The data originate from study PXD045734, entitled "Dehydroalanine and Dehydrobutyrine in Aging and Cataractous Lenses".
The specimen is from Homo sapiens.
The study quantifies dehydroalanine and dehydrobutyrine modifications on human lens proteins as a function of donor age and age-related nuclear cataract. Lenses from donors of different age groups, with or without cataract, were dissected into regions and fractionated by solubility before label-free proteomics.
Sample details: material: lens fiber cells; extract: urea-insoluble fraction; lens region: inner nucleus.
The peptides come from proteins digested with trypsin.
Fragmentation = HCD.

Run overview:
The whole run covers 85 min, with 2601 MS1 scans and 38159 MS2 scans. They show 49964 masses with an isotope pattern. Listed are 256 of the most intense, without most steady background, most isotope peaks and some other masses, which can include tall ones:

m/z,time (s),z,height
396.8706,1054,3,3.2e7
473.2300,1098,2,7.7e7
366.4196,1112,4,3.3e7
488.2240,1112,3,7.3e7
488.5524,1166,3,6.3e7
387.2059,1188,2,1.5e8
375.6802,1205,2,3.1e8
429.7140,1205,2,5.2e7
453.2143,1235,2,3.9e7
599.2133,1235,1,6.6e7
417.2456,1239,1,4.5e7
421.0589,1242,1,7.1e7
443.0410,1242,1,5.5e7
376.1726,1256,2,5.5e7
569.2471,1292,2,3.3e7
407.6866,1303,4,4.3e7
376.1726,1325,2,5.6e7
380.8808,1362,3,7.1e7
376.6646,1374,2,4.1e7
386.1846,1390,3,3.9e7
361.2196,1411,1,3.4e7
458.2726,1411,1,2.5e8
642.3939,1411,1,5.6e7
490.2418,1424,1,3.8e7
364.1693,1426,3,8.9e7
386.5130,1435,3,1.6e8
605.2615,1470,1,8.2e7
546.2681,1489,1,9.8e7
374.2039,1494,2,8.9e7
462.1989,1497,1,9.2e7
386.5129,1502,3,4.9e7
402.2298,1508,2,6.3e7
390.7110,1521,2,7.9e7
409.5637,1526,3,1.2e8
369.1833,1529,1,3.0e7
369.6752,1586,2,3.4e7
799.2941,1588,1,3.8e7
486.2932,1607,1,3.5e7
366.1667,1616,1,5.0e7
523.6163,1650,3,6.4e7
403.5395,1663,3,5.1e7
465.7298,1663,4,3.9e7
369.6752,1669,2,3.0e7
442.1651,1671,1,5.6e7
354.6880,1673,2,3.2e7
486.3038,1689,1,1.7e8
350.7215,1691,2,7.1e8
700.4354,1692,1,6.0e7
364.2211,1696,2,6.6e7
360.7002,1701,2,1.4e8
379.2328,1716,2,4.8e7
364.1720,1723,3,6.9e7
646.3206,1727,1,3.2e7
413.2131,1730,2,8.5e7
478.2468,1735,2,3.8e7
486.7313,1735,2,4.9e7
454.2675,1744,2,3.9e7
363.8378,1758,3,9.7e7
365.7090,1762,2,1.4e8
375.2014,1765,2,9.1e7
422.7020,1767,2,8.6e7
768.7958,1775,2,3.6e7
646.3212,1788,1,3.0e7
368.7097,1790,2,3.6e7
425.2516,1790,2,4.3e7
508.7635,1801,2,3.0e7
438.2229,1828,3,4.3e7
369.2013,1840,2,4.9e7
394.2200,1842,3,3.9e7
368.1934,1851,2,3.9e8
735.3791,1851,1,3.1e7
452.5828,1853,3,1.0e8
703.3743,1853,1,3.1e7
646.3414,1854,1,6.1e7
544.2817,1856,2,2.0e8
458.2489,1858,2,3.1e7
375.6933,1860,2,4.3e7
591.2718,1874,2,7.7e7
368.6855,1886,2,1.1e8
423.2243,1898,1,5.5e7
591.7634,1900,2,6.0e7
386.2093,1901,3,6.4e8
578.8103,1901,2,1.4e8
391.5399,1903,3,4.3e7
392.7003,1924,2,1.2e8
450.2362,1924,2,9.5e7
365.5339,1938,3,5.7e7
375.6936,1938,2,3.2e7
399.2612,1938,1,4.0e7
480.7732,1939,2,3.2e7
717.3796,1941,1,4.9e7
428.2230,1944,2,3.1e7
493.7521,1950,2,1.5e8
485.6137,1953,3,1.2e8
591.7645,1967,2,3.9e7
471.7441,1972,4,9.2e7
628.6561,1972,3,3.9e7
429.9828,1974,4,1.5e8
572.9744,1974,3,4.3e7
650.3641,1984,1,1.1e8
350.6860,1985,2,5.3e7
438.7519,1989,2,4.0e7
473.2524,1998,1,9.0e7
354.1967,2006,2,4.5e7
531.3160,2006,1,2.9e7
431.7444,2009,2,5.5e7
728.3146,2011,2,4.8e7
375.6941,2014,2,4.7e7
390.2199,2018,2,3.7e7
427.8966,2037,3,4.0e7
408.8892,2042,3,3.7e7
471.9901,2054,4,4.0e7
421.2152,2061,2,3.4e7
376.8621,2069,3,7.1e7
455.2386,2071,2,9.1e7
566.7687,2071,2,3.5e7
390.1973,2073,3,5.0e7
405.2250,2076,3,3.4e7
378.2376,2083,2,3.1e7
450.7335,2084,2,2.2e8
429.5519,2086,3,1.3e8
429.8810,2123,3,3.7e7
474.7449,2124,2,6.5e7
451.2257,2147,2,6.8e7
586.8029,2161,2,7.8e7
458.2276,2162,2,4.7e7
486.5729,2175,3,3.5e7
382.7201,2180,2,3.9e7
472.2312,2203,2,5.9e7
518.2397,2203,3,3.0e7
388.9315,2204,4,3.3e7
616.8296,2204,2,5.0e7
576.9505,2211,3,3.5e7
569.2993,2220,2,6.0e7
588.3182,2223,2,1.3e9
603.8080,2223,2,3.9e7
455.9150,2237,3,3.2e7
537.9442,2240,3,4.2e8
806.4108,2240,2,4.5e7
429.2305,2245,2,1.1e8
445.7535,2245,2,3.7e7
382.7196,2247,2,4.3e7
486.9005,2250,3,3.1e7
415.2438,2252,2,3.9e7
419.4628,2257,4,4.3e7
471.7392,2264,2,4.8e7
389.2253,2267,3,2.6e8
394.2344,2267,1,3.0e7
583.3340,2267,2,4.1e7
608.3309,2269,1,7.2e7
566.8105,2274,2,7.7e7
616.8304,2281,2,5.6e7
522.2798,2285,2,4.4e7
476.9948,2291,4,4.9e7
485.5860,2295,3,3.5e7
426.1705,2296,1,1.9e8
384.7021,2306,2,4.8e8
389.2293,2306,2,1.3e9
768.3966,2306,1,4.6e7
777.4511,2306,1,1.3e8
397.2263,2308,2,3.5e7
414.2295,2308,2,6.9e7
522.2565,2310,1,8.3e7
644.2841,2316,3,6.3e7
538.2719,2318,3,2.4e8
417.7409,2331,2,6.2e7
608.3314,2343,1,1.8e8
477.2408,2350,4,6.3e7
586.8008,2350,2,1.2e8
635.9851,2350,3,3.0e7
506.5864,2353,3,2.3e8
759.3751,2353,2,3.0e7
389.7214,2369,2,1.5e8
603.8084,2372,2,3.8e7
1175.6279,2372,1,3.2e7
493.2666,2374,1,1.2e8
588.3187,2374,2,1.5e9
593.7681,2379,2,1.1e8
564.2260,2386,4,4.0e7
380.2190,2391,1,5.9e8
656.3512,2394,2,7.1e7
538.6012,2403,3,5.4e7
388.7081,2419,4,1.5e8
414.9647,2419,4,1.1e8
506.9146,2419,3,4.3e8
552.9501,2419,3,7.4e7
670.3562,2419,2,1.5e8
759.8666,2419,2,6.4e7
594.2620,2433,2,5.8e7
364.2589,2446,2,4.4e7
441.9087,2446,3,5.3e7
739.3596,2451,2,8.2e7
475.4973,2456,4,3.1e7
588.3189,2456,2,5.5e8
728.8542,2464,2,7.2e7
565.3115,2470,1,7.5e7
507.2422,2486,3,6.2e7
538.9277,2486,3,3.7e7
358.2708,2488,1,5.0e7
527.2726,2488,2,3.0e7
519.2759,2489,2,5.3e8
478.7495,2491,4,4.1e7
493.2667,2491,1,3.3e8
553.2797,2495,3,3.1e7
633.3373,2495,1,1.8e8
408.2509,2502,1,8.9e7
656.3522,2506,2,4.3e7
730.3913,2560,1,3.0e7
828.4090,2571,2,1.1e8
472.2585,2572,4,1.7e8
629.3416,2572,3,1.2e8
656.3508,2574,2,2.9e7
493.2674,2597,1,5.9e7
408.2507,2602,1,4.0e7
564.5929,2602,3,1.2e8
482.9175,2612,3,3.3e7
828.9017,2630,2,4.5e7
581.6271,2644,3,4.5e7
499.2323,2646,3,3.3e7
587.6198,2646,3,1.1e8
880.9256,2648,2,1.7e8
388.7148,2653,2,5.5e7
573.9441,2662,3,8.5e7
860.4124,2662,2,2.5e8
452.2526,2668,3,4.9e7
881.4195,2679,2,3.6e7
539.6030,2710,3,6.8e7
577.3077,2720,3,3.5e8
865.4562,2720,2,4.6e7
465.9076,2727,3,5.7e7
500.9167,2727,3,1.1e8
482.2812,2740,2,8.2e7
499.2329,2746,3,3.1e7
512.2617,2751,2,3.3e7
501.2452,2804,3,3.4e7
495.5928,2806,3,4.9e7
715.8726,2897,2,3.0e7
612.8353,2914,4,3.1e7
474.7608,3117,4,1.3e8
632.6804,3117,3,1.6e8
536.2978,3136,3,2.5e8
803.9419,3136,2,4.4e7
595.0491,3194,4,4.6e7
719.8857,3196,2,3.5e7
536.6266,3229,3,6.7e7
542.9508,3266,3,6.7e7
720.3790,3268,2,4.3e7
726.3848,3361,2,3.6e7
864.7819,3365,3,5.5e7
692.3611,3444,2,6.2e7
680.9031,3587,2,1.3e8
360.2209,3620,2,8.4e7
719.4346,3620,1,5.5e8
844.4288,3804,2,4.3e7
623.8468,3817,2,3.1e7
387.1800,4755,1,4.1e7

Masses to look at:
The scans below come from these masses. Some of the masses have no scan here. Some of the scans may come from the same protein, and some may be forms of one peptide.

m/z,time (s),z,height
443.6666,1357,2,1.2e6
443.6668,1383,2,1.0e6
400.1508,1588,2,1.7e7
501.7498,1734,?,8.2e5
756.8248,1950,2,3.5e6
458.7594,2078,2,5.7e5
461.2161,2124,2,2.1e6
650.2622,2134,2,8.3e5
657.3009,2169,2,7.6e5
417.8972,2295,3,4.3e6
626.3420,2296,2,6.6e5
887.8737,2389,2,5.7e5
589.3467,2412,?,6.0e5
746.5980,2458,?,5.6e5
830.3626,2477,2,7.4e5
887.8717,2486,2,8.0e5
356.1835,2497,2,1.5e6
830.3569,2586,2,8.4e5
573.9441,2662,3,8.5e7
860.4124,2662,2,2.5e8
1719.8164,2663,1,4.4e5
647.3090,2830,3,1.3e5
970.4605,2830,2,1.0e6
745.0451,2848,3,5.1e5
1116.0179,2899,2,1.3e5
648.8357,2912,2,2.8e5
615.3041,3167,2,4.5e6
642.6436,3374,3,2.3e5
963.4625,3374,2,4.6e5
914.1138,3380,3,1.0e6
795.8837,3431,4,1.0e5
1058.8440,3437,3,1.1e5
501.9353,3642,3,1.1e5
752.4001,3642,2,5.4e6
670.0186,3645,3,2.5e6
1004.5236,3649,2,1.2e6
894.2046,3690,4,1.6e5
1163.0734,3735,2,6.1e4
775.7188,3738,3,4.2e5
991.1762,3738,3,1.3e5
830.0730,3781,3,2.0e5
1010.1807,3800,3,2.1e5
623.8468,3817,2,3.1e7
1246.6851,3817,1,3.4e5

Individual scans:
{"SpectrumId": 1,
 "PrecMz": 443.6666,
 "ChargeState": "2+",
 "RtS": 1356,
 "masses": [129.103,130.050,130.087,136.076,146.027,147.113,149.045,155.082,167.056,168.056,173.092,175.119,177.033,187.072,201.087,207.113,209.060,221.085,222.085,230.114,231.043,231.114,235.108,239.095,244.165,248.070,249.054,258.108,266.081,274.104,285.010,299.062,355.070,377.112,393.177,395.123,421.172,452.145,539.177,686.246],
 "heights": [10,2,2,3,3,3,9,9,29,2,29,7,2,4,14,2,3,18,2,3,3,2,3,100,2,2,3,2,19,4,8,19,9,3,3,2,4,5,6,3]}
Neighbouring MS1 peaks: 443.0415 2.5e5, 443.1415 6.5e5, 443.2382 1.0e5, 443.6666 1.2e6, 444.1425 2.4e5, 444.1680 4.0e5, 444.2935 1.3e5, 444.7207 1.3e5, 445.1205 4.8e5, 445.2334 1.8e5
First choice: AEFSGEC(cam)S
Estimated confidence: 99%
From: Beta-crystallin B1 (CRYBB1, P53674)
Annotated peaks:
266.08	y2
395.12	y3
452.15	y4
539.18	y5
686.25	y6
201.09	b2
248.07	y2-H2O
377.11	y3-H2O
173.09	a2
274.10	internal-SGE
421.17	internal-EFSG

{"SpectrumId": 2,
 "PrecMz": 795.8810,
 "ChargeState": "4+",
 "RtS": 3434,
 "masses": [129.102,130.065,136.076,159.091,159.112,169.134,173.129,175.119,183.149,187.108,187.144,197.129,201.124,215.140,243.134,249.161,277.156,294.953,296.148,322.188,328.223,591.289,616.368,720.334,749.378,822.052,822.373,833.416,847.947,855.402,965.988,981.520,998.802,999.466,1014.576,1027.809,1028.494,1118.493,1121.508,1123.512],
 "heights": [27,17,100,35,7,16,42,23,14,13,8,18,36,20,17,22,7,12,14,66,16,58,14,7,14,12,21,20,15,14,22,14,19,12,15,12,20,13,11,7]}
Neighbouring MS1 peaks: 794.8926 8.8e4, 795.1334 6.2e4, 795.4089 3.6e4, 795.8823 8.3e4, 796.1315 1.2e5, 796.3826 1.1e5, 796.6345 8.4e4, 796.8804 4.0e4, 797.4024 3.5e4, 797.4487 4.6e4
First choice: no reliable match

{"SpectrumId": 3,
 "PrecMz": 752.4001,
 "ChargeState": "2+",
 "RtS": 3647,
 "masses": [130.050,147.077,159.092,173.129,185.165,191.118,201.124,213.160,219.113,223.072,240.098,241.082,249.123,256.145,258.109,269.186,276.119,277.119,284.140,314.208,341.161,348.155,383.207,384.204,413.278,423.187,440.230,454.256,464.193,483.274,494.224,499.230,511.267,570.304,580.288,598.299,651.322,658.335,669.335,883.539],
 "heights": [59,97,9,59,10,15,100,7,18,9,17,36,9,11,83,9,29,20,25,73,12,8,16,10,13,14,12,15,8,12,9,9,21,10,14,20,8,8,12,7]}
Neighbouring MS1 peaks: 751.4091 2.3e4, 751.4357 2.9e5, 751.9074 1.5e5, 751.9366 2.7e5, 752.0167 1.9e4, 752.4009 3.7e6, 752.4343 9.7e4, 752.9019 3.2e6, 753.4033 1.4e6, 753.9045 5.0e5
First choice: SIIVSAGPWVAFEQ
Estimated confidence: 99%
From: Beta-crystallin B1 (CRYBB1, P53674)
Annotated peaks:
147.08	y1
276.12	y2
423.19	y3
494.22	y4
201.12	b2
314.21	b3
413.28	b4
130.05	y1-NH3
258.11	y2-H2O
173.13	a2
185.17	internal-IV-CO
191.12	internal-AF-CO
213.16	internal-IV
219.11	internal-AF
249.12	internal-FE-CO
256.15	internal-PW-CO
277.12	internal-FE
284.14	internal-PW
341.16	internal-GPW
348.16	internal-AFE
383.21	internal-PWV
440.23	internal-GPWV
159.09	immonium W

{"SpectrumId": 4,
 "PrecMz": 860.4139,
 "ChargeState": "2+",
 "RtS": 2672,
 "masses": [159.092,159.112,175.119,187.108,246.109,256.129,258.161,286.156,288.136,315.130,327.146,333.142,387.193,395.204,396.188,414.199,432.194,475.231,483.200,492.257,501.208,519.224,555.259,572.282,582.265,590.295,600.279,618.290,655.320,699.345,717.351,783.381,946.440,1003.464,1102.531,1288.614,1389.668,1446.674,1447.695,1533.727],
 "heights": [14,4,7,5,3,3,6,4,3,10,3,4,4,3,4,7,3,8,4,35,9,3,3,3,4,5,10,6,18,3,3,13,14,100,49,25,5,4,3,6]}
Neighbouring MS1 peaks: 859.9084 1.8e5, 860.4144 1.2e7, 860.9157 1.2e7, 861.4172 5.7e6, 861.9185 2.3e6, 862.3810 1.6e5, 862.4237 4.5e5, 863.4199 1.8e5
First choice: VSSGTWVGYQYPGYR
Estimated confidence: 99%
From: Beta-crystallin B1 (CRYBB1, P53674)
Annotated peaks:
175.12	y1
395.20	y3
492.26	y4
655.32	y5
783.38	y6
946.44	y7
1003.46	y8
1102.53	y9
1288.61	y10
1389.67	y11
1446.67	y12
1533.73	y13
187.11	b2
618.29	b6
717.35	b7
475.23	y4-NH3
256.13	b3-H2O
414.20	b5-H2O
600.28	b6-H2O
699.35	b7-H2O
159.11	a2
590.30	a6
246.11	internal-SGT
258.16	internal-WV-CO
286.16	internal-WV
288.14	internal-TW
333.14	internal-SSGT
159.09	immonium W

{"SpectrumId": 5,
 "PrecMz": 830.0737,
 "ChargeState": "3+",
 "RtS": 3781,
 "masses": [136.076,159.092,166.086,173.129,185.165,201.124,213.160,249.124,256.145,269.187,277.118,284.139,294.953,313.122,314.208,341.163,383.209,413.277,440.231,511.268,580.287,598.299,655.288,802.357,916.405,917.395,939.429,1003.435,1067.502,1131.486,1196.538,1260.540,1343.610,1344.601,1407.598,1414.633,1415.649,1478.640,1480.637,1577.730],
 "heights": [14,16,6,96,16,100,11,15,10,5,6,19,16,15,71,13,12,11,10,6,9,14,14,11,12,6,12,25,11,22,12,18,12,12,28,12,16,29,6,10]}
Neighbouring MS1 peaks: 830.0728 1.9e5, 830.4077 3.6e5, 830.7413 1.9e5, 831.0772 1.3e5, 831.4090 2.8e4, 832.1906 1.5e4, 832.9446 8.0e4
Compared with scan 3, this peptide measures about 984.41 Da heavier. The peaks in common include scan 3's b2, b3 and b4. Shifted by that mass: scan 3's y1 to 1131.49 (y9 here), y2 to 1260.54 (y10 here), y3 to 1407.60 (y11 here), y4 to 1478.64 (y12 here).
First choice: SIIVSAGPWVAFEQSNFRGEM(ox)F
Estimated confidence: 99%
From: Beta-crystallin B1 (CRYBB1, P53674)
Annotated peaks:
166.09	y1
313.12	y2
655.29	y5
802.36	y6
916.41	y7
1003.44	y8
1131.49	y9
1260.54	y10
1407.60	y11
1478.64	y12
201.12	b2
314.21	b3
413.28	b4
249.12	y2-CH4SO
939.43	y8-CH4SO
1196.54	y10-CH4SO
1343.61	y11-CH4SO
1414.63	y12-CH4SO
173.13	a2
185.17	internal-IV-CO
213.16	internal-IV
256.15	internal-PW-CO
277.12	internal-FE
284.14	internal-PW
341.16	internal-GPW
383.21	internal-PWV
440.23	internal-GPWV
159.09	immonium W
1415.65	y12-CH4SO isotope

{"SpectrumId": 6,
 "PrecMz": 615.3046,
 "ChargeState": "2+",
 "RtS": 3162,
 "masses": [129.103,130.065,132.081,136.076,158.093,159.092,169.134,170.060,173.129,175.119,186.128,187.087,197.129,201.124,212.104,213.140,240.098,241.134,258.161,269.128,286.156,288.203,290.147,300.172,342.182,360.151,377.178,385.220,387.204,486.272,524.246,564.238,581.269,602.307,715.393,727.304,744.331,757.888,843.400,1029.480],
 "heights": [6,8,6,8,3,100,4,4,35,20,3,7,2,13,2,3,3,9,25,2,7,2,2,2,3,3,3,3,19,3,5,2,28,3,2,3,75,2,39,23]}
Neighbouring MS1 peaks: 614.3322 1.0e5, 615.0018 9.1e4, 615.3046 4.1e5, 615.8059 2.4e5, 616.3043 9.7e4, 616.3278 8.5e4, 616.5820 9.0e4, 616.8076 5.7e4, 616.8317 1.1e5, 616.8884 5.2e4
First choice: SLWVYGFSDR
Estimated confidence: 99%
From: Beta-crystallin B1 (CRYBB1, P53674)
Annotated peaks:
175.12	y1
290.15	y2
377.18	y3
524.25	y4
581.27	y5
744.33	y6
843.40	y7
1029.48	y8
201.12	b2
387.20	b3
486.27	b4
158.09	y1-NH3
360.15	y3-NH3
564.24	y5-NH3
727.30	y6-NH3
173.13	a2
258.16	internal-WV-CO
286.16	internal-WV
300.17	internal-LW
136.08	immonium Y
159.09	immonium W

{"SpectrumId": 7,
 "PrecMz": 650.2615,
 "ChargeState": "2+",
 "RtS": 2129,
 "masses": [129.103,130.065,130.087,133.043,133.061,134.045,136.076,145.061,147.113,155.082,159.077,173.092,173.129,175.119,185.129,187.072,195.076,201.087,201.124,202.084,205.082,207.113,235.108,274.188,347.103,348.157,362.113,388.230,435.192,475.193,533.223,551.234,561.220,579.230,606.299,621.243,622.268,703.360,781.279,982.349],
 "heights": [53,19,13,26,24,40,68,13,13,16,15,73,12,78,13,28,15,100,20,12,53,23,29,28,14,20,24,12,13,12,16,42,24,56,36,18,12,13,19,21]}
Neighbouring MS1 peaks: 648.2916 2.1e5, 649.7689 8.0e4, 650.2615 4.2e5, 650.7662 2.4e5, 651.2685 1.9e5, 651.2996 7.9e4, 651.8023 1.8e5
First choice: AEFSGEC(cam)SNLAD
Estimated confidence: 99%
From: Beta-crystallin B1 (CRYBB1, P53674)
Annotated peaks:
134.05	y1
205.08	y2
201.09	b2
348.16	b3
435.19	b4
621.24	b6
781.28	b7
982.35	b9
187.07	y2-H2O
173.09	a2
347.10	internal-GEC(cam)
362.11	internal-C(cam)SN
133.04	immonium C(cam)

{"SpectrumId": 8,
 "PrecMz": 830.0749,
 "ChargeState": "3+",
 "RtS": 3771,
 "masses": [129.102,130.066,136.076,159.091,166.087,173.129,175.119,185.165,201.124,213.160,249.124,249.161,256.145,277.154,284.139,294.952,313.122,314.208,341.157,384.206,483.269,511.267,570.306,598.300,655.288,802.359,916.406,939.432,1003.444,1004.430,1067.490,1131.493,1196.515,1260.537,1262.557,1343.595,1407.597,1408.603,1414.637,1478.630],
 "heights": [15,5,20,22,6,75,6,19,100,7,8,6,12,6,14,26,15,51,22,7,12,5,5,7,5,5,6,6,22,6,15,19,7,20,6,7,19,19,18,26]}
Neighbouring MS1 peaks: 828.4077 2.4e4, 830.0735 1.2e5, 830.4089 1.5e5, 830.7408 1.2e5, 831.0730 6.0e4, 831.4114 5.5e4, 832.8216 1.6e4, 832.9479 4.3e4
The same precursor as scan 5 and at about the same time. The peaks in common include that scan's y2, y5, y6, y7, y9, y10, y11 and y12.
First choice: SIIVSAGPWVAFEQSNFRGEM(ox)F
Estimated confidence: 99%
From: Beta-crystallin B1 (CRYBB1, P53674)
Annotated peaks:
166.09	y1
313.12	y2
655.29	y5
802.36	y6
916.41	y7
1131.49	y9
1260.54	y10
1407.60	y11
1478.63	y12
201.12	b2
314.21	b3
249.12	y2-CH4SO
939.43	y8-CH4SO
1067.49	y9-CH4SO
1414.64	y12-CH4SO
173.13	a2
185.17	internal-IV-CO
213.16	internal-IV
256.15	internal-PW-CO
284.14	internal-PW
159.09	immonium W
1408.60	y11 isotope

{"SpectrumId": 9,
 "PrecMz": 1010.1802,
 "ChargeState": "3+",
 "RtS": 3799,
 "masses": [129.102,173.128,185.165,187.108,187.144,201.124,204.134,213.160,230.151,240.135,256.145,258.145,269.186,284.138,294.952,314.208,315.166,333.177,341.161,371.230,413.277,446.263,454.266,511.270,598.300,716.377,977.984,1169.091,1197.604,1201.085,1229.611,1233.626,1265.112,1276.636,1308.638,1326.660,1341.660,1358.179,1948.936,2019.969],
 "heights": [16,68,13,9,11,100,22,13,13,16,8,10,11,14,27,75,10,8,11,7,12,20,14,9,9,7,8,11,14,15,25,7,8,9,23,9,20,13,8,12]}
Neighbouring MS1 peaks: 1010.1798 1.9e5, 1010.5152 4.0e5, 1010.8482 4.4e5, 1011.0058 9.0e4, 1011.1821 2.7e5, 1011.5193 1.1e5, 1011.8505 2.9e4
First choice: SIIVSAGPWVAFEQSNFRGEM(ox)FILEK(cam)
Estimated confidence: 35%
Runners-up: SIIVSAGPWVAFEQSNFRGEM(ox)FILE(cam)K (confidence 5%)
Too few site-determining ions to place the modification firmly.
From: Beta-crystallin B1 (CRYBB1, P53674), if the peptide is right
Annotated peaks under the best match:
204.13	y1
333.18	y2
446.26	y3
1201.09	y19++
1229.61	y20++
1265.11	y21++
1308.64	y22++
1358.18	y23++
201.12	b2
314.21	b3
413.28	b4
187.11	y1-NH3
315.17	y2-H2O
1169.09	y19-CH4SO++
1197.60	y20-CH4SO++
1276.64	y22-CH4SO++
173.13	a2
185.17	internal-IV-CO
213.16	internal-IV
240.14	internal-VSA-H2O
256.15	internal-PW-CO
258.15	internal-VSA
284.14	internal-PW
341.16	internal-GPW
371.23	internal-IVSA

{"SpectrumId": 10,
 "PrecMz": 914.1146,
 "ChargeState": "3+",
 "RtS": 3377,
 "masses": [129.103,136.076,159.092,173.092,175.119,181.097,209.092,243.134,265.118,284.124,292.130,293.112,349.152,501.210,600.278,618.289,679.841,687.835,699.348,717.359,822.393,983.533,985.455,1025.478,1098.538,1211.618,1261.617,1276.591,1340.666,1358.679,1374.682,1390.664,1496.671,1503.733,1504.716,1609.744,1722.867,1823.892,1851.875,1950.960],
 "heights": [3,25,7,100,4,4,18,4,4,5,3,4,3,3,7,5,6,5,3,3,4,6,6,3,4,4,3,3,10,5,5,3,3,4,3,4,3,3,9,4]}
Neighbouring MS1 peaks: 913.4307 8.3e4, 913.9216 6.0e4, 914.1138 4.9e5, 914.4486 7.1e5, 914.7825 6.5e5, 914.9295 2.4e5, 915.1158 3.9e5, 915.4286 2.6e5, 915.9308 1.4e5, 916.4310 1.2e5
First choice: VSSGTWVGYQYPGYRGYQYLLEPG
Estimated confidence: 60%
From: Beta-crystallin B1 (CRYBB1, P53674), if the peptide is right
Annotated peaks:
173.09	y2
1358.68	y11
679.84	y11++
618.29	b6
717.36	b7
1025.48	b18++
284.12	y3-H2O
1340.67	y11-H2O
600.28	b6-H2O
699.35	b7-H2O
243.13	internal-LE
292.13	internal-YQ
349.15	internal-GYQ
136.08	immonium Y
159.09	immonium W

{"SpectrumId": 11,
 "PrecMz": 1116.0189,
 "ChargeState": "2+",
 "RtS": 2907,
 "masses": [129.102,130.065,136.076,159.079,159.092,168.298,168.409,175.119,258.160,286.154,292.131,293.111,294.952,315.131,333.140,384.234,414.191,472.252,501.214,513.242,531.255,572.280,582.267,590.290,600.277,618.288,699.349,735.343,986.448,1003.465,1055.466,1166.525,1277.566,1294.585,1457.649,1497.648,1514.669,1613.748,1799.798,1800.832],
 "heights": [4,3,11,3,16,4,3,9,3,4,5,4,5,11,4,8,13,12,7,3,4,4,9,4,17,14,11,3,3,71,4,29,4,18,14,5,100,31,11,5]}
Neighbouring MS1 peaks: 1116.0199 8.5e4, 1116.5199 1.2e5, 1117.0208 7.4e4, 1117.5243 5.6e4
Compared with scan 4, the neutral mass is about 511.21 Da heavier. The peaks in common include that scan's b6. Moved by the same mass: that scan's y4 to 1003.47 (y8 here), y5 to 1166.53 (y9 here), y6 to 1294.59 (y10 here), y7 to 1457.65 (y11 here), y8 to 1514.67 (y12 here).
First choice: VSSGTWVGYQYPGYRGYQY
Estimated confidence: 90%
From: Beta-crystallin B1 (CRYBB1, P53674)
Annotated peaks:
1003.47	y8
1166.53	y9
1294.59	y10
1457.65	y11
1514.67	y12
1613.75	y13
618.29	b6
292.13	y2-H2O
293.11	y2-NH3
1277.57	y10-NH3
1497.65	y12-NH3
600.28	b6-H2O
699.35	b7-H2O
590.29	a6
258.16	internal-WV-CO
286.15	internal-WV
333.14	internal-SSGT
136.08	immonium Y
159.09	immonium W

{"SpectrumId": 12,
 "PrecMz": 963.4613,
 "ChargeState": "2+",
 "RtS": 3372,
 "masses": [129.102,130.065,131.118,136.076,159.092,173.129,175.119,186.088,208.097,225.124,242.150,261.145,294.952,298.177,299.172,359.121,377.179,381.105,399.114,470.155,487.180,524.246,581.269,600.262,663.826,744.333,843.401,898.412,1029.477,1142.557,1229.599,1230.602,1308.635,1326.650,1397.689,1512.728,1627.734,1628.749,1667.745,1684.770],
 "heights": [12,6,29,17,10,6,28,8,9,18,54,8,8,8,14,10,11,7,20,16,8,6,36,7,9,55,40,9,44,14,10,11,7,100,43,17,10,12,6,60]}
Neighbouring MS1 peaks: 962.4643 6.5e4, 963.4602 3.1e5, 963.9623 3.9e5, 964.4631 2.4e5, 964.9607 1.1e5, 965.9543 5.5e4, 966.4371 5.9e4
Against scan 6, the neutral mass is about 696.31 Da heavier. Shared peaks include scan 6's y1, y3, y4, y5, y6, y7 and y8.
First choice: IQGDDAPSLWVYGFSDR
Estimated confidence: 99%
From: Beta-crystallin B1 (CRYBB1, P53674)
Annotated peaks:
175.12	y1
377.18	y3
524.25	y4
581.27	y5
744.33	y6
843.40	y7
1029.48	y8
1142.56	y9
1229.60	y10
1326.65	y11
663.83	y11++
1397.69	y12
1512.73	y13
1627.73	y14
1684.77	y15
242.15	b2
299.17	b3
600.26	b6
1308.64	y11-H2O
1667.75	y15-NH3
225.12	b2-NH3
186.09	internal-QG
298.18	internal-PSL
359.12	internal-GDDA
136.08	immonium Y
159.09	immonium W
1230.60	y10 isotope
1628.75	y14 isotope

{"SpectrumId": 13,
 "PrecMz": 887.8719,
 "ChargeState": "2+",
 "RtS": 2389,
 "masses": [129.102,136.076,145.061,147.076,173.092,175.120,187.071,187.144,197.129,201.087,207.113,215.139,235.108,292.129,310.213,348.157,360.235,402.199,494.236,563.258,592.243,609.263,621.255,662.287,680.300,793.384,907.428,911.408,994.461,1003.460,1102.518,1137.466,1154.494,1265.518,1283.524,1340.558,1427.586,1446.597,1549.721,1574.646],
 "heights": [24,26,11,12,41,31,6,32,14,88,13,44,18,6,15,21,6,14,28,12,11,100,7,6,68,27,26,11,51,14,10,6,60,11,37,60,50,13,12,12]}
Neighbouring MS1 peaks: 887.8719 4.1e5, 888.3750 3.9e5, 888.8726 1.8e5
Against scan 7, the neutral mass is about 475.22 Da heavier. Recurring here: scan 7's b2, b3 and b6. Shifted by that mass: scan 7's y1 to 609.26 (y5 here), y2 to 680.30 (y6 here).
First choice: AEFSGEC(cam)SNLADRGFD
Estimated confidence: 99%
From: Beta-crystallin B1 (CRYBB1, P53674)
Annotated peaks:
494.24	y4
609.26	y5
680.30	y6
793.38	y7
907.43	y8
994.46	y9
1154.49	y10
1283.52	y11
1340.56	y12
1427.59	y13
1574.65	y14
201.09	b2
348.16	b3
621.26	b6
592.24	y5-NH3
662.29	y6-H2O
1137.47	y10-NH3
1265.52	y11-H2O
173.09	a2
145.06	internal-SG
187.07	internal-GE
207.11	internal-FS-CO
235.11	internal-FS
292.13	internal-FSG

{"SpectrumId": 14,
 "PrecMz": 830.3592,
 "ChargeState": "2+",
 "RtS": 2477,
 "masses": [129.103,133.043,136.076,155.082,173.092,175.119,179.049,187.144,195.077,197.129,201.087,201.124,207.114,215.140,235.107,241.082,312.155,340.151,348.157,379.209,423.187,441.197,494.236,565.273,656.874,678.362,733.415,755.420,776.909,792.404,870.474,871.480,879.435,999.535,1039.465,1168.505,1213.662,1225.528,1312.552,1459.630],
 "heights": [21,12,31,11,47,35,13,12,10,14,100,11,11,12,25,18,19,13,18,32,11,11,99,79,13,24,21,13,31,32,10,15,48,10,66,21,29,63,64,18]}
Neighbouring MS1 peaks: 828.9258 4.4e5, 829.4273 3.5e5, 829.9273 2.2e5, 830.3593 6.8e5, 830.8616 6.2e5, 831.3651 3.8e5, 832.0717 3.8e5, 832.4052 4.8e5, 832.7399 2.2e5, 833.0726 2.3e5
Against scan 13, the neutral mass is about 115.03 Da lighter. Recurring here: that scan's b2 and b3. Moved by the same mass: scan 13's y4 to 379.21 (y3 here), y5 to 494.24 (y4 here), y6 to 565.27 (y5 here), y7 to 678.36 (y6 here), y8 to 792.40 (y7 here).
First choice: AEFSGEC(cam)SNLADRGF
Estimated confidence: 99%
From: Beta-crystallin B1 (CRYBB1, P53674)
Annotated peaks:
379.21	y3
494.24	y4
565.27	y5
678.36	y6
792.40	y7
879.44	y8
1039.47	y9
1168.51	y10
1225.53	y11
1312.55	y12
1459.63	y13
201.09	b2
348.16	b3
173.09	a2
207.11	internal-FS-CO
235.11	internal-FS
133.04	immonium C(cam)

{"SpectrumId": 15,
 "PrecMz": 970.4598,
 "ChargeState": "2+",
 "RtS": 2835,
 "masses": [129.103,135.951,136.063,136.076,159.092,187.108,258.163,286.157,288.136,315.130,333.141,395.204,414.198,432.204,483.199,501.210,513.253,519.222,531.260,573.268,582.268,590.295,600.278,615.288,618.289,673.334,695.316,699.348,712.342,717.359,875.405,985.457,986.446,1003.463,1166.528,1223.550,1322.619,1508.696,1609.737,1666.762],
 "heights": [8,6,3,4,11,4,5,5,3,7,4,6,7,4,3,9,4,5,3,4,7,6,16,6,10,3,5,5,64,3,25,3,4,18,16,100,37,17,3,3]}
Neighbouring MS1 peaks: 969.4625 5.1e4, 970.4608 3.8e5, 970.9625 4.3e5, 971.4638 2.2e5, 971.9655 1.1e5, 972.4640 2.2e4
Relative to scan 4, this peptide measures about 220.09 Da heavier. Recurring here: that scan's b2, b6 and b7. Moved by the same mass: that scan's y1 to 395.20 (y3 here), y3 to 615.29 (y5 here), y4 to 712.34 (y6 here), y5 to 875.41 (y7 here), y6 to 1003.46 (y8 here).
First choice: VSSGTWVGYQYPGYRGY
Estimated confidence: 99%
From: Beta-crystallin B1 (CRYBB1, P53674)
Annotated peaks:
395.20	y3
615.29	y5
712.34	y6
875.41	y7
1003.46	y8
1166.53	y9
1223.55	y10
1322.62	y11
1508.70	y12
1609.74	y13
1666.76	y14
187.11	b2
618.29	b6
717.36	b7
695.32	y6-NH3
986.45	y8-NH3
414.20	b5-H2O
600.28	b6-H2O
699.35	b7-H2O
590.30	a6
286.16	internal-WV
288.14	internal-TW
333.14	internal-SSGT
136.08	immonium Y
159.09	immonium W

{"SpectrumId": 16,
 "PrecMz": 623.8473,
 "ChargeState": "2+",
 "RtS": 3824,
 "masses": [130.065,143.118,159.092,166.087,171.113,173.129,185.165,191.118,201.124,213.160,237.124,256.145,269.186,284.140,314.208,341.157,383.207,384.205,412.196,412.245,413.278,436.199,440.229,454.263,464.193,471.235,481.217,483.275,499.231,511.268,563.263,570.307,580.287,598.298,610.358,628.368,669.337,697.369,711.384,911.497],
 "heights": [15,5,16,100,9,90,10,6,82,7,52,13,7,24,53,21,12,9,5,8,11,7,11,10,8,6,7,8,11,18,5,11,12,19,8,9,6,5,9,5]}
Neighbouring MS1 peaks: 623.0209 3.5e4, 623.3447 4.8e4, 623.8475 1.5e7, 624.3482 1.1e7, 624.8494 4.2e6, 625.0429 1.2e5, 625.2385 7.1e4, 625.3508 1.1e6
Relative to scan 3, this peptide measures about 257.11 Da lighter. Recurring here: scan 3's b2, b3 and b4. Moved by the same mass: that scan's y3 to 166.09 (y1 here), y4 to 237.12 (y2 here).
First choice: SIIVSAGPWVAF
Estimated confidence: 99%
From: Beta-crystallin B1 (CRYBB1, P53674)
Annotated peaks:
166.09	y1
237.12	y2
201.12	b2
314.21	b3
413.28	b4
628.37	b7
911.50	b9
610.36	b7-H2O
173.13	a2
143.12	internal-VA-CO
171.11	internal-VA
185.17	internal-IV-CO
213.16	internal-IV
256.15	internal-PW-CO
284.14	internal-PW
383.21	internal-PWV
412.20	internal-AGPW
440.23	internal-GPWV
159.09	immonium W

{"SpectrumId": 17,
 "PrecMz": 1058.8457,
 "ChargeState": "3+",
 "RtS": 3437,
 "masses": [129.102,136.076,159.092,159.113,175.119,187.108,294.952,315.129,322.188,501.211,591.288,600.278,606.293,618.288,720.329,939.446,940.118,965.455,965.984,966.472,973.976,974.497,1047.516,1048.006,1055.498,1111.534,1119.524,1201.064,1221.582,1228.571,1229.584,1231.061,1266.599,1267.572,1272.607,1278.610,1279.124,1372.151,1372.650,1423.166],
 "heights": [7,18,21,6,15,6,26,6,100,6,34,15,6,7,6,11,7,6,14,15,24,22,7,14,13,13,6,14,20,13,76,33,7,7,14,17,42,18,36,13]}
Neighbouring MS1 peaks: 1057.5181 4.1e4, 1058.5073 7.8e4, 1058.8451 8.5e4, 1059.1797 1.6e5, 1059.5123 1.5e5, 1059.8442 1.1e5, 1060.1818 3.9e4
First choice: VSSGTWVGYQYP(ox)GYRGYQYLLEPGDFR
Estimated confidence: 30%
From: Beta-crystallin B1 (CRYBB1, P53674), if the peptide is right
Annotated peaks:
175.12	y1
322.19	y2
591.29	y5
720.33	y6
973.98	y16++
1055.50	y17++
1119.52	y18++
1201.06	y19++
1229.58	y20++
1279.12	y21++
1372.15	y22++
187.11	b2
618.29	b6
1228.57	b11
965.46	y16-NH3++
600.28	b6-H2O
159.11	a2
136.08	immonium Y
159.09	immonium W
1372.65	y22++ isotope

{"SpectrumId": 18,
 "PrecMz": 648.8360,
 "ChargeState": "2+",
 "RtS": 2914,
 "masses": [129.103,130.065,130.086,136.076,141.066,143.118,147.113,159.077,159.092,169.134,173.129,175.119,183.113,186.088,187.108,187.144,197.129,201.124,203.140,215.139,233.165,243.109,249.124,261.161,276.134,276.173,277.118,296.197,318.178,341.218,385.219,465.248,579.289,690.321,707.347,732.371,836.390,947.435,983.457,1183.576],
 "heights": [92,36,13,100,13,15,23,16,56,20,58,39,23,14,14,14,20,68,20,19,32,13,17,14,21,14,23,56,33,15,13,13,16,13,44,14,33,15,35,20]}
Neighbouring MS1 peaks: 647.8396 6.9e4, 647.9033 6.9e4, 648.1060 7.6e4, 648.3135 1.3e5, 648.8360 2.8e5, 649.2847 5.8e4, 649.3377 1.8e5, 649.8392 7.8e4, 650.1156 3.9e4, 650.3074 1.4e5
First choice: ISLFEGANFKGN
Estimated confidence: 99%
From: Beta-crystallin B1 (CRYBB1, P53674)
Annotated peaks:
318.18	y3
465.25	y4
579.29	y5
707.35	y7
836.39	y8
983.46	y9
1183.58	y11
201.12	b2
690.32	y7-NH3
183.11	b2-H2O
296.20	b3-H2O
173.13	a2
243.11	internal-GAN

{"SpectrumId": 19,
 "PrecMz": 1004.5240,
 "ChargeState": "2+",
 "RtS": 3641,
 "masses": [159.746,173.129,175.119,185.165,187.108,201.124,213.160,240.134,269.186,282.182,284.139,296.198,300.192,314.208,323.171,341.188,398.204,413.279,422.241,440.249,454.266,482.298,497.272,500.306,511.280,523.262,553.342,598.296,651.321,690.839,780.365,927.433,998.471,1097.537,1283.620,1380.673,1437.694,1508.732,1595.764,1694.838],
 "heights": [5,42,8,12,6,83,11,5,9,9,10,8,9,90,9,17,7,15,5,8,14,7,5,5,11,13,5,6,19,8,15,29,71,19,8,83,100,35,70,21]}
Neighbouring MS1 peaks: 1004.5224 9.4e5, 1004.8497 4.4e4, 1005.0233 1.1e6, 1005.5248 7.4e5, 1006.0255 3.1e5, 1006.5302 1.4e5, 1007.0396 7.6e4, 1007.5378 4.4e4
Relative to scan 3, this peptide measures about 504.25 Da heavier. Recurring here: that scan's b2, b3 and b4. Shifted by that mass: scan 3's y1 to 651.32 (y5 here), y2 to 780.37 (y6 here), y3 to 927.43 (y7 here), y4 to 998.47 (y8 here).
First choice: SIIVSAGPWVAFEQSNFR
Estimated confidence: 99%
From: Beta-crystallin B1 (CRYBB1, P53674)
Annotated peaks:
175.12	y1
523.26	y4
651.32	y5
780.37	y6
927.43	y7
998.47	y8
1097.54	y9
1283.62	y10
1380.67	y11
690.84	y11++
1437.69	y12
1508.73	y13
1595.76	y14
1694.84	y15
201.12	b2
314.21	b3
413.28	b4
500.31	b5
296.20	b3-H2O
482.30	b5-H2O
173.13	a2
185.17	internal-IV-CO
187.11	internal-VS
213.16	internal-IV
282.18	internal-IVS-H2O
284.14	internal-PW
300.19	internal-IVS

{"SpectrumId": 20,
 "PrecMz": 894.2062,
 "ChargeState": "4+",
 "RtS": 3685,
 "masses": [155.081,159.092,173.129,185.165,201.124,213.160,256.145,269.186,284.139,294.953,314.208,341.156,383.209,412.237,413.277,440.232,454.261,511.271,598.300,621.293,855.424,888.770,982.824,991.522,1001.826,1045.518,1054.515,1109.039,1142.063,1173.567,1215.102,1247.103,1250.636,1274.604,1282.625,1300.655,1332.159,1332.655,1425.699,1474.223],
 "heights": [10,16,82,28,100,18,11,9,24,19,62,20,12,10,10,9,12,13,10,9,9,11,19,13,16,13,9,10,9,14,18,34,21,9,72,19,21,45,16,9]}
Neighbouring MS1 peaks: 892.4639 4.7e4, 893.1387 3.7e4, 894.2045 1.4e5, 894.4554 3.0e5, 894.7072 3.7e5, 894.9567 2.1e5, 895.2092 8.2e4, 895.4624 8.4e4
Relative to scan 5, this peptide measures about 1085.60 Da heavier. Shared peaks include scan 5's b2, b3 and b4.
First choice: SIIVSAGPWVAFEQSNFRGEM(ox)FILEKGEYPR
Estimated confidence: 90%
From: Beta-crystallin B1 (CRYBB1, P53674)
Annotated peaks:
621.29	y5
991.52	y8
1109.04	y18++
1173.57	y19++
1247.10	y20++
1282.63	y21++
855.42	y21+++
1332.16	y22++
982.82	y24+++
1001.83	y25+++
1054.52	y27+++
201.12	b2
314.21	b3
413.28	b4
1215.10	y20-CH4SO++
173.13	a2
155.08	internal-GP
185.17	internal-IV-CO
213.16	internal-IV
256.15	internal-PW-CO
284.14	internal-PW
383.21	internal-PWV
440.23	internal-GPWV
159.09	immonium W
1332.66	y22++ isotope

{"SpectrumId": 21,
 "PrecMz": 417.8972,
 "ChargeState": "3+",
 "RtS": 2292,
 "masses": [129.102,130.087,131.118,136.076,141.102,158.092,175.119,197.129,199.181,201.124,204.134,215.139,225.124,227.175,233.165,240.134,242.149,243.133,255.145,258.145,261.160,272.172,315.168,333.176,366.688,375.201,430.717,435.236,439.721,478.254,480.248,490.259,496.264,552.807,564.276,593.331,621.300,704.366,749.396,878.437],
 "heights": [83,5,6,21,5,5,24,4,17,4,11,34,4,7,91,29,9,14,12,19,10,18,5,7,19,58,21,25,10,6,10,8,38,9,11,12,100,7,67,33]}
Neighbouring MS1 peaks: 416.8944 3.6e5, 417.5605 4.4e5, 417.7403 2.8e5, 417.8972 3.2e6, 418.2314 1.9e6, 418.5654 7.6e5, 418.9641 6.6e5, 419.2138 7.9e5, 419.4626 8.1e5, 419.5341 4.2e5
First choice: FILEKGEYPR
Estimated confidence: 99%
From: Beta-crystallin B1 (CRYBB1, P53674)
Annotated peaks:
175.12	y1
272.17	y2
435.24	y3
564.28	y4
621.30	y5
749.40	y6
375.20	y6++
878.44	y7
439.72	y7++
496.26	y8++
552.81	y9++
261.16	b2
158.09	y1-NH3
255.15	y2-NH3
366.69	y6-NH3++
430.72	y7-H2O++
233.17	a2
199.18	internal-IL-CO
215.14	internal-LE-CO
225.12	internal-LE-H2O
227.18	internal-IL
240.13	internal-EK-H2O
243.13	internal-LE
258.15	internal-EK
315.17	internal-EKG
136.08	immonium Y

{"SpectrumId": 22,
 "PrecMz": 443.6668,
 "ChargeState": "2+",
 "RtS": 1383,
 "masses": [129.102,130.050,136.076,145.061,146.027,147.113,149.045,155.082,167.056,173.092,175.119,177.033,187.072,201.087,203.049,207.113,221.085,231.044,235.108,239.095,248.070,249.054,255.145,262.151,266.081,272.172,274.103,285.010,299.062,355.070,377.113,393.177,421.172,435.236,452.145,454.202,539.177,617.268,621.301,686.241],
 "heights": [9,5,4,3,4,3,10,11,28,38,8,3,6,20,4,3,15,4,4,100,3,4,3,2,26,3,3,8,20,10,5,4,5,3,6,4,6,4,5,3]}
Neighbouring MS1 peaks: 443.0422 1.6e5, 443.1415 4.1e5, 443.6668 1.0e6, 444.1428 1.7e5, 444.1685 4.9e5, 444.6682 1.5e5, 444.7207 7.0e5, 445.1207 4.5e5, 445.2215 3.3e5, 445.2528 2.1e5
Same precursor as scan 1 and at about the same time. Recurring here: scan 1's b2, y2, y4, y5 and y6.
First choice: AEFSGEC(cam)S
Estimated confidence: 99%
From: Beta-crystallin B1 (CRYBB1, P53674)
Annotated peaks:
266.08	y2
452.15	y4
539.18	y5
686.24	y6
201.09	b2
248.07	y2-H2O
377.11	y3-H2O
173.09	a2
274.10	internal-SGE
421.17	internal-EFSG

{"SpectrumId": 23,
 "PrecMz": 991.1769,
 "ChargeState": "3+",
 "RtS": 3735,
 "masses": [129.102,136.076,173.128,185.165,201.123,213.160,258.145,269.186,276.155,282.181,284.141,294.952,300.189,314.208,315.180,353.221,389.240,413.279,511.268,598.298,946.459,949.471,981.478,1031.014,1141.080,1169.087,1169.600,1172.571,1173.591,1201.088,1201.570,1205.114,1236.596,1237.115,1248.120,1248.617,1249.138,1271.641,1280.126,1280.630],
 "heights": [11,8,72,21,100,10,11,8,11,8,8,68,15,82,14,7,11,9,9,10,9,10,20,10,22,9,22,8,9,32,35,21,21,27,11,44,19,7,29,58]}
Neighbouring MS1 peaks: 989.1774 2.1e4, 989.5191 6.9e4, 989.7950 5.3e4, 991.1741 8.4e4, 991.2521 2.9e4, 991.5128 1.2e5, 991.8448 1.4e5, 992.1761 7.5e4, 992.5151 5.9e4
First choice: unknown

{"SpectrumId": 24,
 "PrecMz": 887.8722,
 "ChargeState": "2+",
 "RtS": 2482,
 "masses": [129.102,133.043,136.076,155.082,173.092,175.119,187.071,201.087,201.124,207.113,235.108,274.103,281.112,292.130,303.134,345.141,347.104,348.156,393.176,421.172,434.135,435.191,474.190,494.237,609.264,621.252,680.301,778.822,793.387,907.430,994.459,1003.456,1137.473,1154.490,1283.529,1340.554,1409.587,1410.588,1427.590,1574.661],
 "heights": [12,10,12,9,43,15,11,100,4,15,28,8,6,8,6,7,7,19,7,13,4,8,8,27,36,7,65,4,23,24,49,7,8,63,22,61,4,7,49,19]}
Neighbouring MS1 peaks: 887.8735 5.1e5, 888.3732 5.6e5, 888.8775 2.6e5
The same precursor as scan 13, but 2 min later. Recurring here: that scan's y7, y8, y9, y10, y11, y12, y13 and y14.
First choice: AEFSGEC(cam)SNLADRGFD
Estimated confidence: 99%
From: Beta-crystallin B1 (CRYBB1, P53674)
Annotated peaks:
281.11	y2
494.24	y4
609.26	y5
680.30	y6
793.39	y7
907.43	y8
994.46	y9
1154.49	y10
1283.53	y11
1340.55	y12
1427.59	y13
1574.66	y14
201.09	b2
348.16	b3
435.19	b4
621.25	b6
1137.47	y10-NH3
1409.59	y13-H2O
778.82	y14-H2O++
173.09	a2
187.07	internal-GE
207.11	internal-FS-CO
235.11	internal-FS
274.10	internal-SGE
292.13	internal-FSG
347.10	internal-GEC(cam)
421.17	internal-EFSG
434.14	internal-SGEC(cam)
133.04	immonium C(cam)

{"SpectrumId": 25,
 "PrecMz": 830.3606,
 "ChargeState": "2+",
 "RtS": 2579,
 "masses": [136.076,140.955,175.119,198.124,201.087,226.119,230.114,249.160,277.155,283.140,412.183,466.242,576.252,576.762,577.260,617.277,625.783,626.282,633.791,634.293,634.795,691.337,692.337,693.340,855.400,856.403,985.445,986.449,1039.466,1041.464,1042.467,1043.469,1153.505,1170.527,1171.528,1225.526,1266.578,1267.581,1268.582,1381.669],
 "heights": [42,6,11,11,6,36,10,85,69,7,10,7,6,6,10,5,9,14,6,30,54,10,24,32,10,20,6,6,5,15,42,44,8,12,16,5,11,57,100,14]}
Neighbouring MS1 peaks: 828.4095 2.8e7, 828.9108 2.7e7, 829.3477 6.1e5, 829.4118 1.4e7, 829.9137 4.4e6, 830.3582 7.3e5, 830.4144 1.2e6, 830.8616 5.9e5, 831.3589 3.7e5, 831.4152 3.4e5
The same precursor as scan 14, but 2 min later. The peaks in common include that scan's b2, y9 and y11.
First choice: AEFSGEC(cam)SNLADRGF
Estimated confidence: 60%
From: Beta-crystallin B1 (CRYBB1, P53674), if the peptide is right
Annotated peaks:
1039.47	y9
1225.53	y11
201.09	b2
576.25	y10-NH3++

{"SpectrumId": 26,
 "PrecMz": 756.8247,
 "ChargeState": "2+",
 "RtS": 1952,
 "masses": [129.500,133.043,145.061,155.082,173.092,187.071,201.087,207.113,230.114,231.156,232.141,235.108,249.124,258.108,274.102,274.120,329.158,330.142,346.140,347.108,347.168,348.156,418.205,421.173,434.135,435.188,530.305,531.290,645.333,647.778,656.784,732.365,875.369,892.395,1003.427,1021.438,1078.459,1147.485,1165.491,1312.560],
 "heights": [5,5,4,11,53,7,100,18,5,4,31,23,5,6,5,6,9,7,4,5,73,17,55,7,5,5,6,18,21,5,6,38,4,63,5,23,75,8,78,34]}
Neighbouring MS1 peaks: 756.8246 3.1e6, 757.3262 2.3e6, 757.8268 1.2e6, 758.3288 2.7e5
First choice: no peptide assigned

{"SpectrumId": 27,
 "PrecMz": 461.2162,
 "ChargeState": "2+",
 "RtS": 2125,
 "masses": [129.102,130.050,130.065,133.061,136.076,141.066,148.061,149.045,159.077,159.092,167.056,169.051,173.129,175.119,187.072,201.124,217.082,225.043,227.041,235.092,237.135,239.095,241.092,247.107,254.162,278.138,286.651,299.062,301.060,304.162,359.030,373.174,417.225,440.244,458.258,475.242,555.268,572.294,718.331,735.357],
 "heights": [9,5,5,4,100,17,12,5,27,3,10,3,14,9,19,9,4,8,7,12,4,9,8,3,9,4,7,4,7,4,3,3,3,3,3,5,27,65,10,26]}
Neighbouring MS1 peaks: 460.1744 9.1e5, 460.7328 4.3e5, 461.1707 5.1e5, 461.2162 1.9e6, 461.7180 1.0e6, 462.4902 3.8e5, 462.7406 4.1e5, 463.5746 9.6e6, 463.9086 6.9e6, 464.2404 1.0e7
First choice: GEYPRWN
Estimated confidence: 95%
From: Beta-crystallin B1 (CRYBB1, P53674)
Annotated peaks:
133.06	y1
475.24	y3
572.29	y4
286.65	y4++
735.36	y5
187.07	b2
555.27	y4-NH3
278.14	y4-NH3++
718.33	y5-NH3
159.08	a2
254.16	internal-PR
417.23	internal-YPR
440.24	internal-PRW
136.08	immonium Y
159.09	immonium W

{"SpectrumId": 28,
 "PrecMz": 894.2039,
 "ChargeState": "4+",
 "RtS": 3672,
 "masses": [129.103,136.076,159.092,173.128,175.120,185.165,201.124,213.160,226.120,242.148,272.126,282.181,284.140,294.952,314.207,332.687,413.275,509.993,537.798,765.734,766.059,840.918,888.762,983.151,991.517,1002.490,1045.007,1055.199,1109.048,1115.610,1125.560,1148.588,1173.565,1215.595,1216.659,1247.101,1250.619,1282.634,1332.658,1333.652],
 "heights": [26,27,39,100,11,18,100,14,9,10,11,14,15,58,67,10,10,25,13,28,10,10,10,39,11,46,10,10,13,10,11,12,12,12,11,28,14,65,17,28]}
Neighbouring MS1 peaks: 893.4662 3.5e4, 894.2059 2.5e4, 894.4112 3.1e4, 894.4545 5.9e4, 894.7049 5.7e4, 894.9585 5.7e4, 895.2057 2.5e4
First choice: SIIVSAGPWVAFEQSNFRGEM(ox)FILEKGEYPR
Estimated confidence: 40%
From: Beta-crystallin B1 (CRYBB1, P53674), if the peptide is right
Annotated peaks:
175.12	y1
991.52	y8
1045.01	y17++
1109.05	y18++
1173.57	y19++
1247.10	y20++
1282.63	y21++
201.12	b2
314.21	b3
413.28	b4
1250.62	y21-CH4SO++
173.13	a2
185.17	internal-IV-CO
213.16	internal-IV
226.12	internal-AGP
284.14	internal-PW
136.08	immonium Y
159.09	immonium W

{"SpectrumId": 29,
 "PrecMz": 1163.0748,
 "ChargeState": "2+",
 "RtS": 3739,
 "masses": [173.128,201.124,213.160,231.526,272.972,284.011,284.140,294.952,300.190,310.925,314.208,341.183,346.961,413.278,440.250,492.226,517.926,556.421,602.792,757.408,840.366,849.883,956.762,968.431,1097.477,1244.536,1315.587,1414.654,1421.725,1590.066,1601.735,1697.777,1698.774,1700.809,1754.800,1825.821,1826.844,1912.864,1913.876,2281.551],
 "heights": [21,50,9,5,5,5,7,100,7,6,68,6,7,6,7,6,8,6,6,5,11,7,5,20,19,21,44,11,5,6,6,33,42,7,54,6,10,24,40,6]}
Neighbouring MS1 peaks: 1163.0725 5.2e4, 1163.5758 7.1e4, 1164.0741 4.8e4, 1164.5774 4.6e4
Against scan 19, the neutral mass is about 317.10 Da heavier. The peaks in common include that scan's b2, b3 and b4. Shifted by that mass: scan 19's y1 to 492.23 (y4 here), y4 to 840.37 (y7 here), y5 to 968.43 (y8 here), y6 to 1097.48 (y9 here), y7 to 1244.54 (y10 here).
First choice: SIIVSAGPWVAFEQSNFRGEM
Estimated confidence: 99%
From: Beta-crystallin B1 (CRYBB1, P53674)
Annotated peaks:
492.23	y4
840.37	y7
968.43	y8
1097.48	y9
1244.54	y10
1315.59	y11
1414.65	y12
1697.78	y14
1754.80	y15
1825.82	y16
1912.86	y17
201.12	b2
314.21	b3
413.28	b4
173.13	a2
213.16	internal-IV
284.14	internal-PW
300.19	internal-IVS
1698.77	y14 isotope
1913.88	y17 isotope

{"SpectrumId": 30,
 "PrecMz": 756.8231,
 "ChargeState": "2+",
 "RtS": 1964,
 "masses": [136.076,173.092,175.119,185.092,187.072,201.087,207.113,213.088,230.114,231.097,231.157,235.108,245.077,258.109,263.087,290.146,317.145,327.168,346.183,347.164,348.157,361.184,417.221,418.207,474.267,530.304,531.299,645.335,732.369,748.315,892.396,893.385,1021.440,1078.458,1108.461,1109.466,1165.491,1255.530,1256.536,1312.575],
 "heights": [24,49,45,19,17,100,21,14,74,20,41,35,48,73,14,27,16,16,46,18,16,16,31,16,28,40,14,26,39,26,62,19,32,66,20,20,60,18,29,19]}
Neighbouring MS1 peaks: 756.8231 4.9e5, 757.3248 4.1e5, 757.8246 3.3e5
First choice: no peptide assigned

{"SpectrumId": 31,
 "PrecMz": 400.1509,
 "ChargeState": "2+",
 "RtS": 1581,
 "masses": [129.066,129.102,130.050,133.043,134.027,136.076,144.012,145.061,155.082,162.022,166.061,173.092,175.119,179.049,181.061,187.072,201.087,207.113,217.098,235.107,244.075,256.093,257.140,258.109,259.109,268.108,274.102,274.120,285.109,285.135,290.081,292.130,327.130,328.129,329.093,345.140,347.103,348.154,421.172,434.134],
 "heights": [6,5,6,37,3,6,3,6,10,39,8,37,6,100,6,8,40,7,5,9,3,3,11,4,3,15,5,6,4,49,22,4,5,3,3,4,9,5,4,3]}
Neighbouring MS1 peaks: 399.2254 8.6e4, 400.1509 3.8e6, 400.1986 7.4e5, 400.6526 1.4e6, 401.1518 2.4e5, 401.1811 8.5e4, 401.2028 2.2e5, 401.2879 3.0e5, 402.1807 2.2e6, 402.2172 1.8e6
Against scan 14, this peptide measures about 860.42 Da lighter. The peaks in common include that scan's b2 and b3. Shifted by that mass: scan 14's y9 to 179.05 (y1 here).
First choice: AEFSGEC(cam)
Estimated confidence: 80%
From: Beta-crystallin B1 (CRYBB1, P53674), if the peptide is right
Annotated peaks:
179.05	y1
201.09	b2
348.15	b3
290.08	y2-H2O
347.10	y3-H2O
434.13	y4-H2O
173.09	a2
145.06	internal-SG
187.07	internal-GE
207.11	internal-FS-CO
217.10	internal-FS-H2O
235.11	internal-FS
256.09	internal-SGE-H2O
274.10	internal-SGE
274.12	internal-FSG-H2O
292.13	internal-FSG
421.17	internal-EFSG
133.04	immonium C(cam)

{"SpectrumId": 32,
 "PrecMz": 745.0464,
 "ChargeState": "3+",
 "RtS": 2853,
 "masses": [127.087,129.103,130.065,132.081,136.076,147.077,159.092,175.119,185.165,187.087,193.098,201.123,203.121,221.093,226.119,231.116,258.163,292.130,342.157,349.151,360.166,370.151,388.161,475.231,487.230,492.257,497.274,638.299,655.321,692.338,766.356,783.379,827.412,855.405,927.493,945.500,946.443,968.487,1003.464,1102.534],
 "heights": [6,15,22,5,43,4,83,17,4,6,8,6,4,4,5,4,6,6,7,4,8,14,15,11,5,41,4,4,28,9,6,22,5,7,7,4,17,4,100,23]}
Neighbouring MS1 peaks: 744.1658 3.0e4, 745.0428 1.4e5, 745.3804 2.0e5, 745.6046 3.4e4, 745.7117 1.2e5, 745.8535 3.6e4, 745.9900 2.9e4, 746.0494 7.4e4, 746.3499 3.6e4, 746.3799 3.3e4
First choice: VGSVK(carb)VSSGTWVGYQYPGYR
Estimated confidence: 35%
From: Beta-crystallin B1 (CRYBB1, P53674), if the peptide is right
Annotated peaks:
175.12	y1
492.26	y4
655.32	y5
783.38	y6
946.44	y7
1003.46	y8
1102.53	y9
945.50	b10
475.23	y4-NH3
638.30	y5-NH3
766.36	y6-NH3
226.12	b3-H2O
497.27	b5-NH3
927.49	b10-H2O
129.10	a2
193.10	internal-GY-CO
221.09	internal-GY
292.13	internal-YQ
349.15	internal-GYQ
136.08	immonium Y
159.09	immonium W

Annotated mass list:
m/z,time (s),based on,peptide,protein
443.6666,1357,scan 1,AEFSGEC(cam)S,CRYBB1
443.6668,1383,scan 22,AEFSGEC(cam)S,CRYBB1
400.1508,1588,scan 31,AEFSGEC(cam) (uncertain),"CRYBB1, if the peptide is right"
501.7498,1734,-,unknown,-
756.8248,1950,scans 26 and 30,unknown,-
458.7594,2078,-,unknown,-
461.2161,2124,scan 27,GEYPRWN,CRYBB1
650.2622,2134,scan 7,AEFSGEC(cam)SNLAD,CRYBB1
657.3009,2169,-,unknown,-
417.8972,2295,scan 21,FILEKGEYPR,CRYBB1
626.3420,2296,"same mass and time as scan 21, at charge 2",FILEKGEYPR,CRYBB1
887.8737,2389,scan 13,AEFSGEC(cam)SNLADRGFD,CRYBB1
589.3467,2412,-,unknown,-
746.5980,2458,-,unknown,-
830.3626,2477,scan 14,AEFSGEC(cam)SNLADRGF,CRYBB1
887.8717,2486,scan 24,AEFSGEC(cam)SNLADRGFD,CRYBB1
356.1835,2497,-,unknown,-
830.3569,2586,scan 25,AEFSGEC(cam)SNLADRGF (uncertain),"CRYBB1, if the peptide is right"
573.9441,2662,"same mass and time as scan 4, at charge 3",VSSGTWVGYQYPGYR,CRYBB1
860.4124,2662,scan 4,VSSGTWVGYQYPGYR,CRYBB1
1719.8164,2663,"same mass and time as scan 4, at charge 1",VSSGTWVGYQYPGYR,CRYBB1
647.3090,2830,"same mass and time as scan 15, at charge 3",VSSGTWVGYQYPGYRGY,CRYBB1
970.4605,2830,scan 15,VSSGTWVGYQYPGYRGY,CRYBB1
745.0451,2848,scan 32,VGSVK(carb)VSSGTWVGYQYPGYR (only a guess),"CRYBB1, if the peptide is right"
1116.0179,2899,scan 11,VSSGTWVGYQYPGYRGYQY,CRYBB1
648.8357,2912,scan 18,ISLFEGANFKGN,CRYBB1
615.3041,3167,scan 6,SLWVYGFSDR,CRYBB1
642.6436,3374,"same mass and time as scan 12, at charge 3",IQGDDAPSLWVYGFSDR,CRYBB1
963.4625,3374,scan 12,IQGDDAPSLWVYGFSDR,CRYBB1
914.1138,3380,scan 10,VSSGTWVGYQYPGYRGYQYLLEPG (uncertain),"CRYBB1, if the peptide is right"
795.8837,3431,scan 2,unknown,-
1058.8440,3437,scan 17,VSSGTWVGYQYP(ox)GYRGYQYLLEPGDFR (only a guess),"CRYBB1, if the peptide is right"
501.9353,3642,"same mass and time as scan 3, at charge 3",SIIVSAGPWVAFEQ,CRYBB1
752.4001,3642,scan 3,SIIVSAGPWVAFEQ,CRYBB1
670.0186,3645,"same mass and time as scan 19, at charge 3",SIIVSAGPWVAFEQSNFR,CRYBB1
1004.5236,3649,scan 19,SIIVSAGPWVAFEQSNFR,CRYBB1
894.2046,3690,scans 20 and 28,SIIVSAGPWVAFEQSNFRGEM(ox)FILEKGEYPR,CRYBB1
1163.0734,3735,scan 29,SIIVSAGPWVAFEQSNFRGEM,CRYBB1
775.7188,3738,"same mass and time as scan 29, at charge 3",SIIVSAGPWVAFEQSNFRGEM,CRYBB1
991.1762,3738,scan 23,unknown,-
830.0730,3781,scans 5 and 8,SIIVSAGPWVAFEQSNFRGEM(ox)F,CRYBB1
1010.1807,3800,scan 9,SIIVSAGPWVAFEQSNFRGEM(ox)FILEK(cam) (only a guess),"CRYBB1, if the peptide is right"
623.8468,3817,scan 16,SIIVSAGPWVAF,CRYBB1
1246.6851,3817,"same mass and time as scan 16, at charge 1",SIIVSAGPWVAF,CRYBB1

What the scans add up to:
- Scans 1, 3, 4, 5, 6, 7, 8, 11, 12, 13, 14, 15, 16, 18, 19, 20, 21, 22, 24, 27 and 29: 18 peptides of Beta-crystallin B1 (CRYBB1, P53674). These scans cover residues 74-89, 93-125, 151-162, 166-182 and 188-206 of its 252 residues. Scans 9, 10, 17, 25, 28, 31 and 32 may belong here too.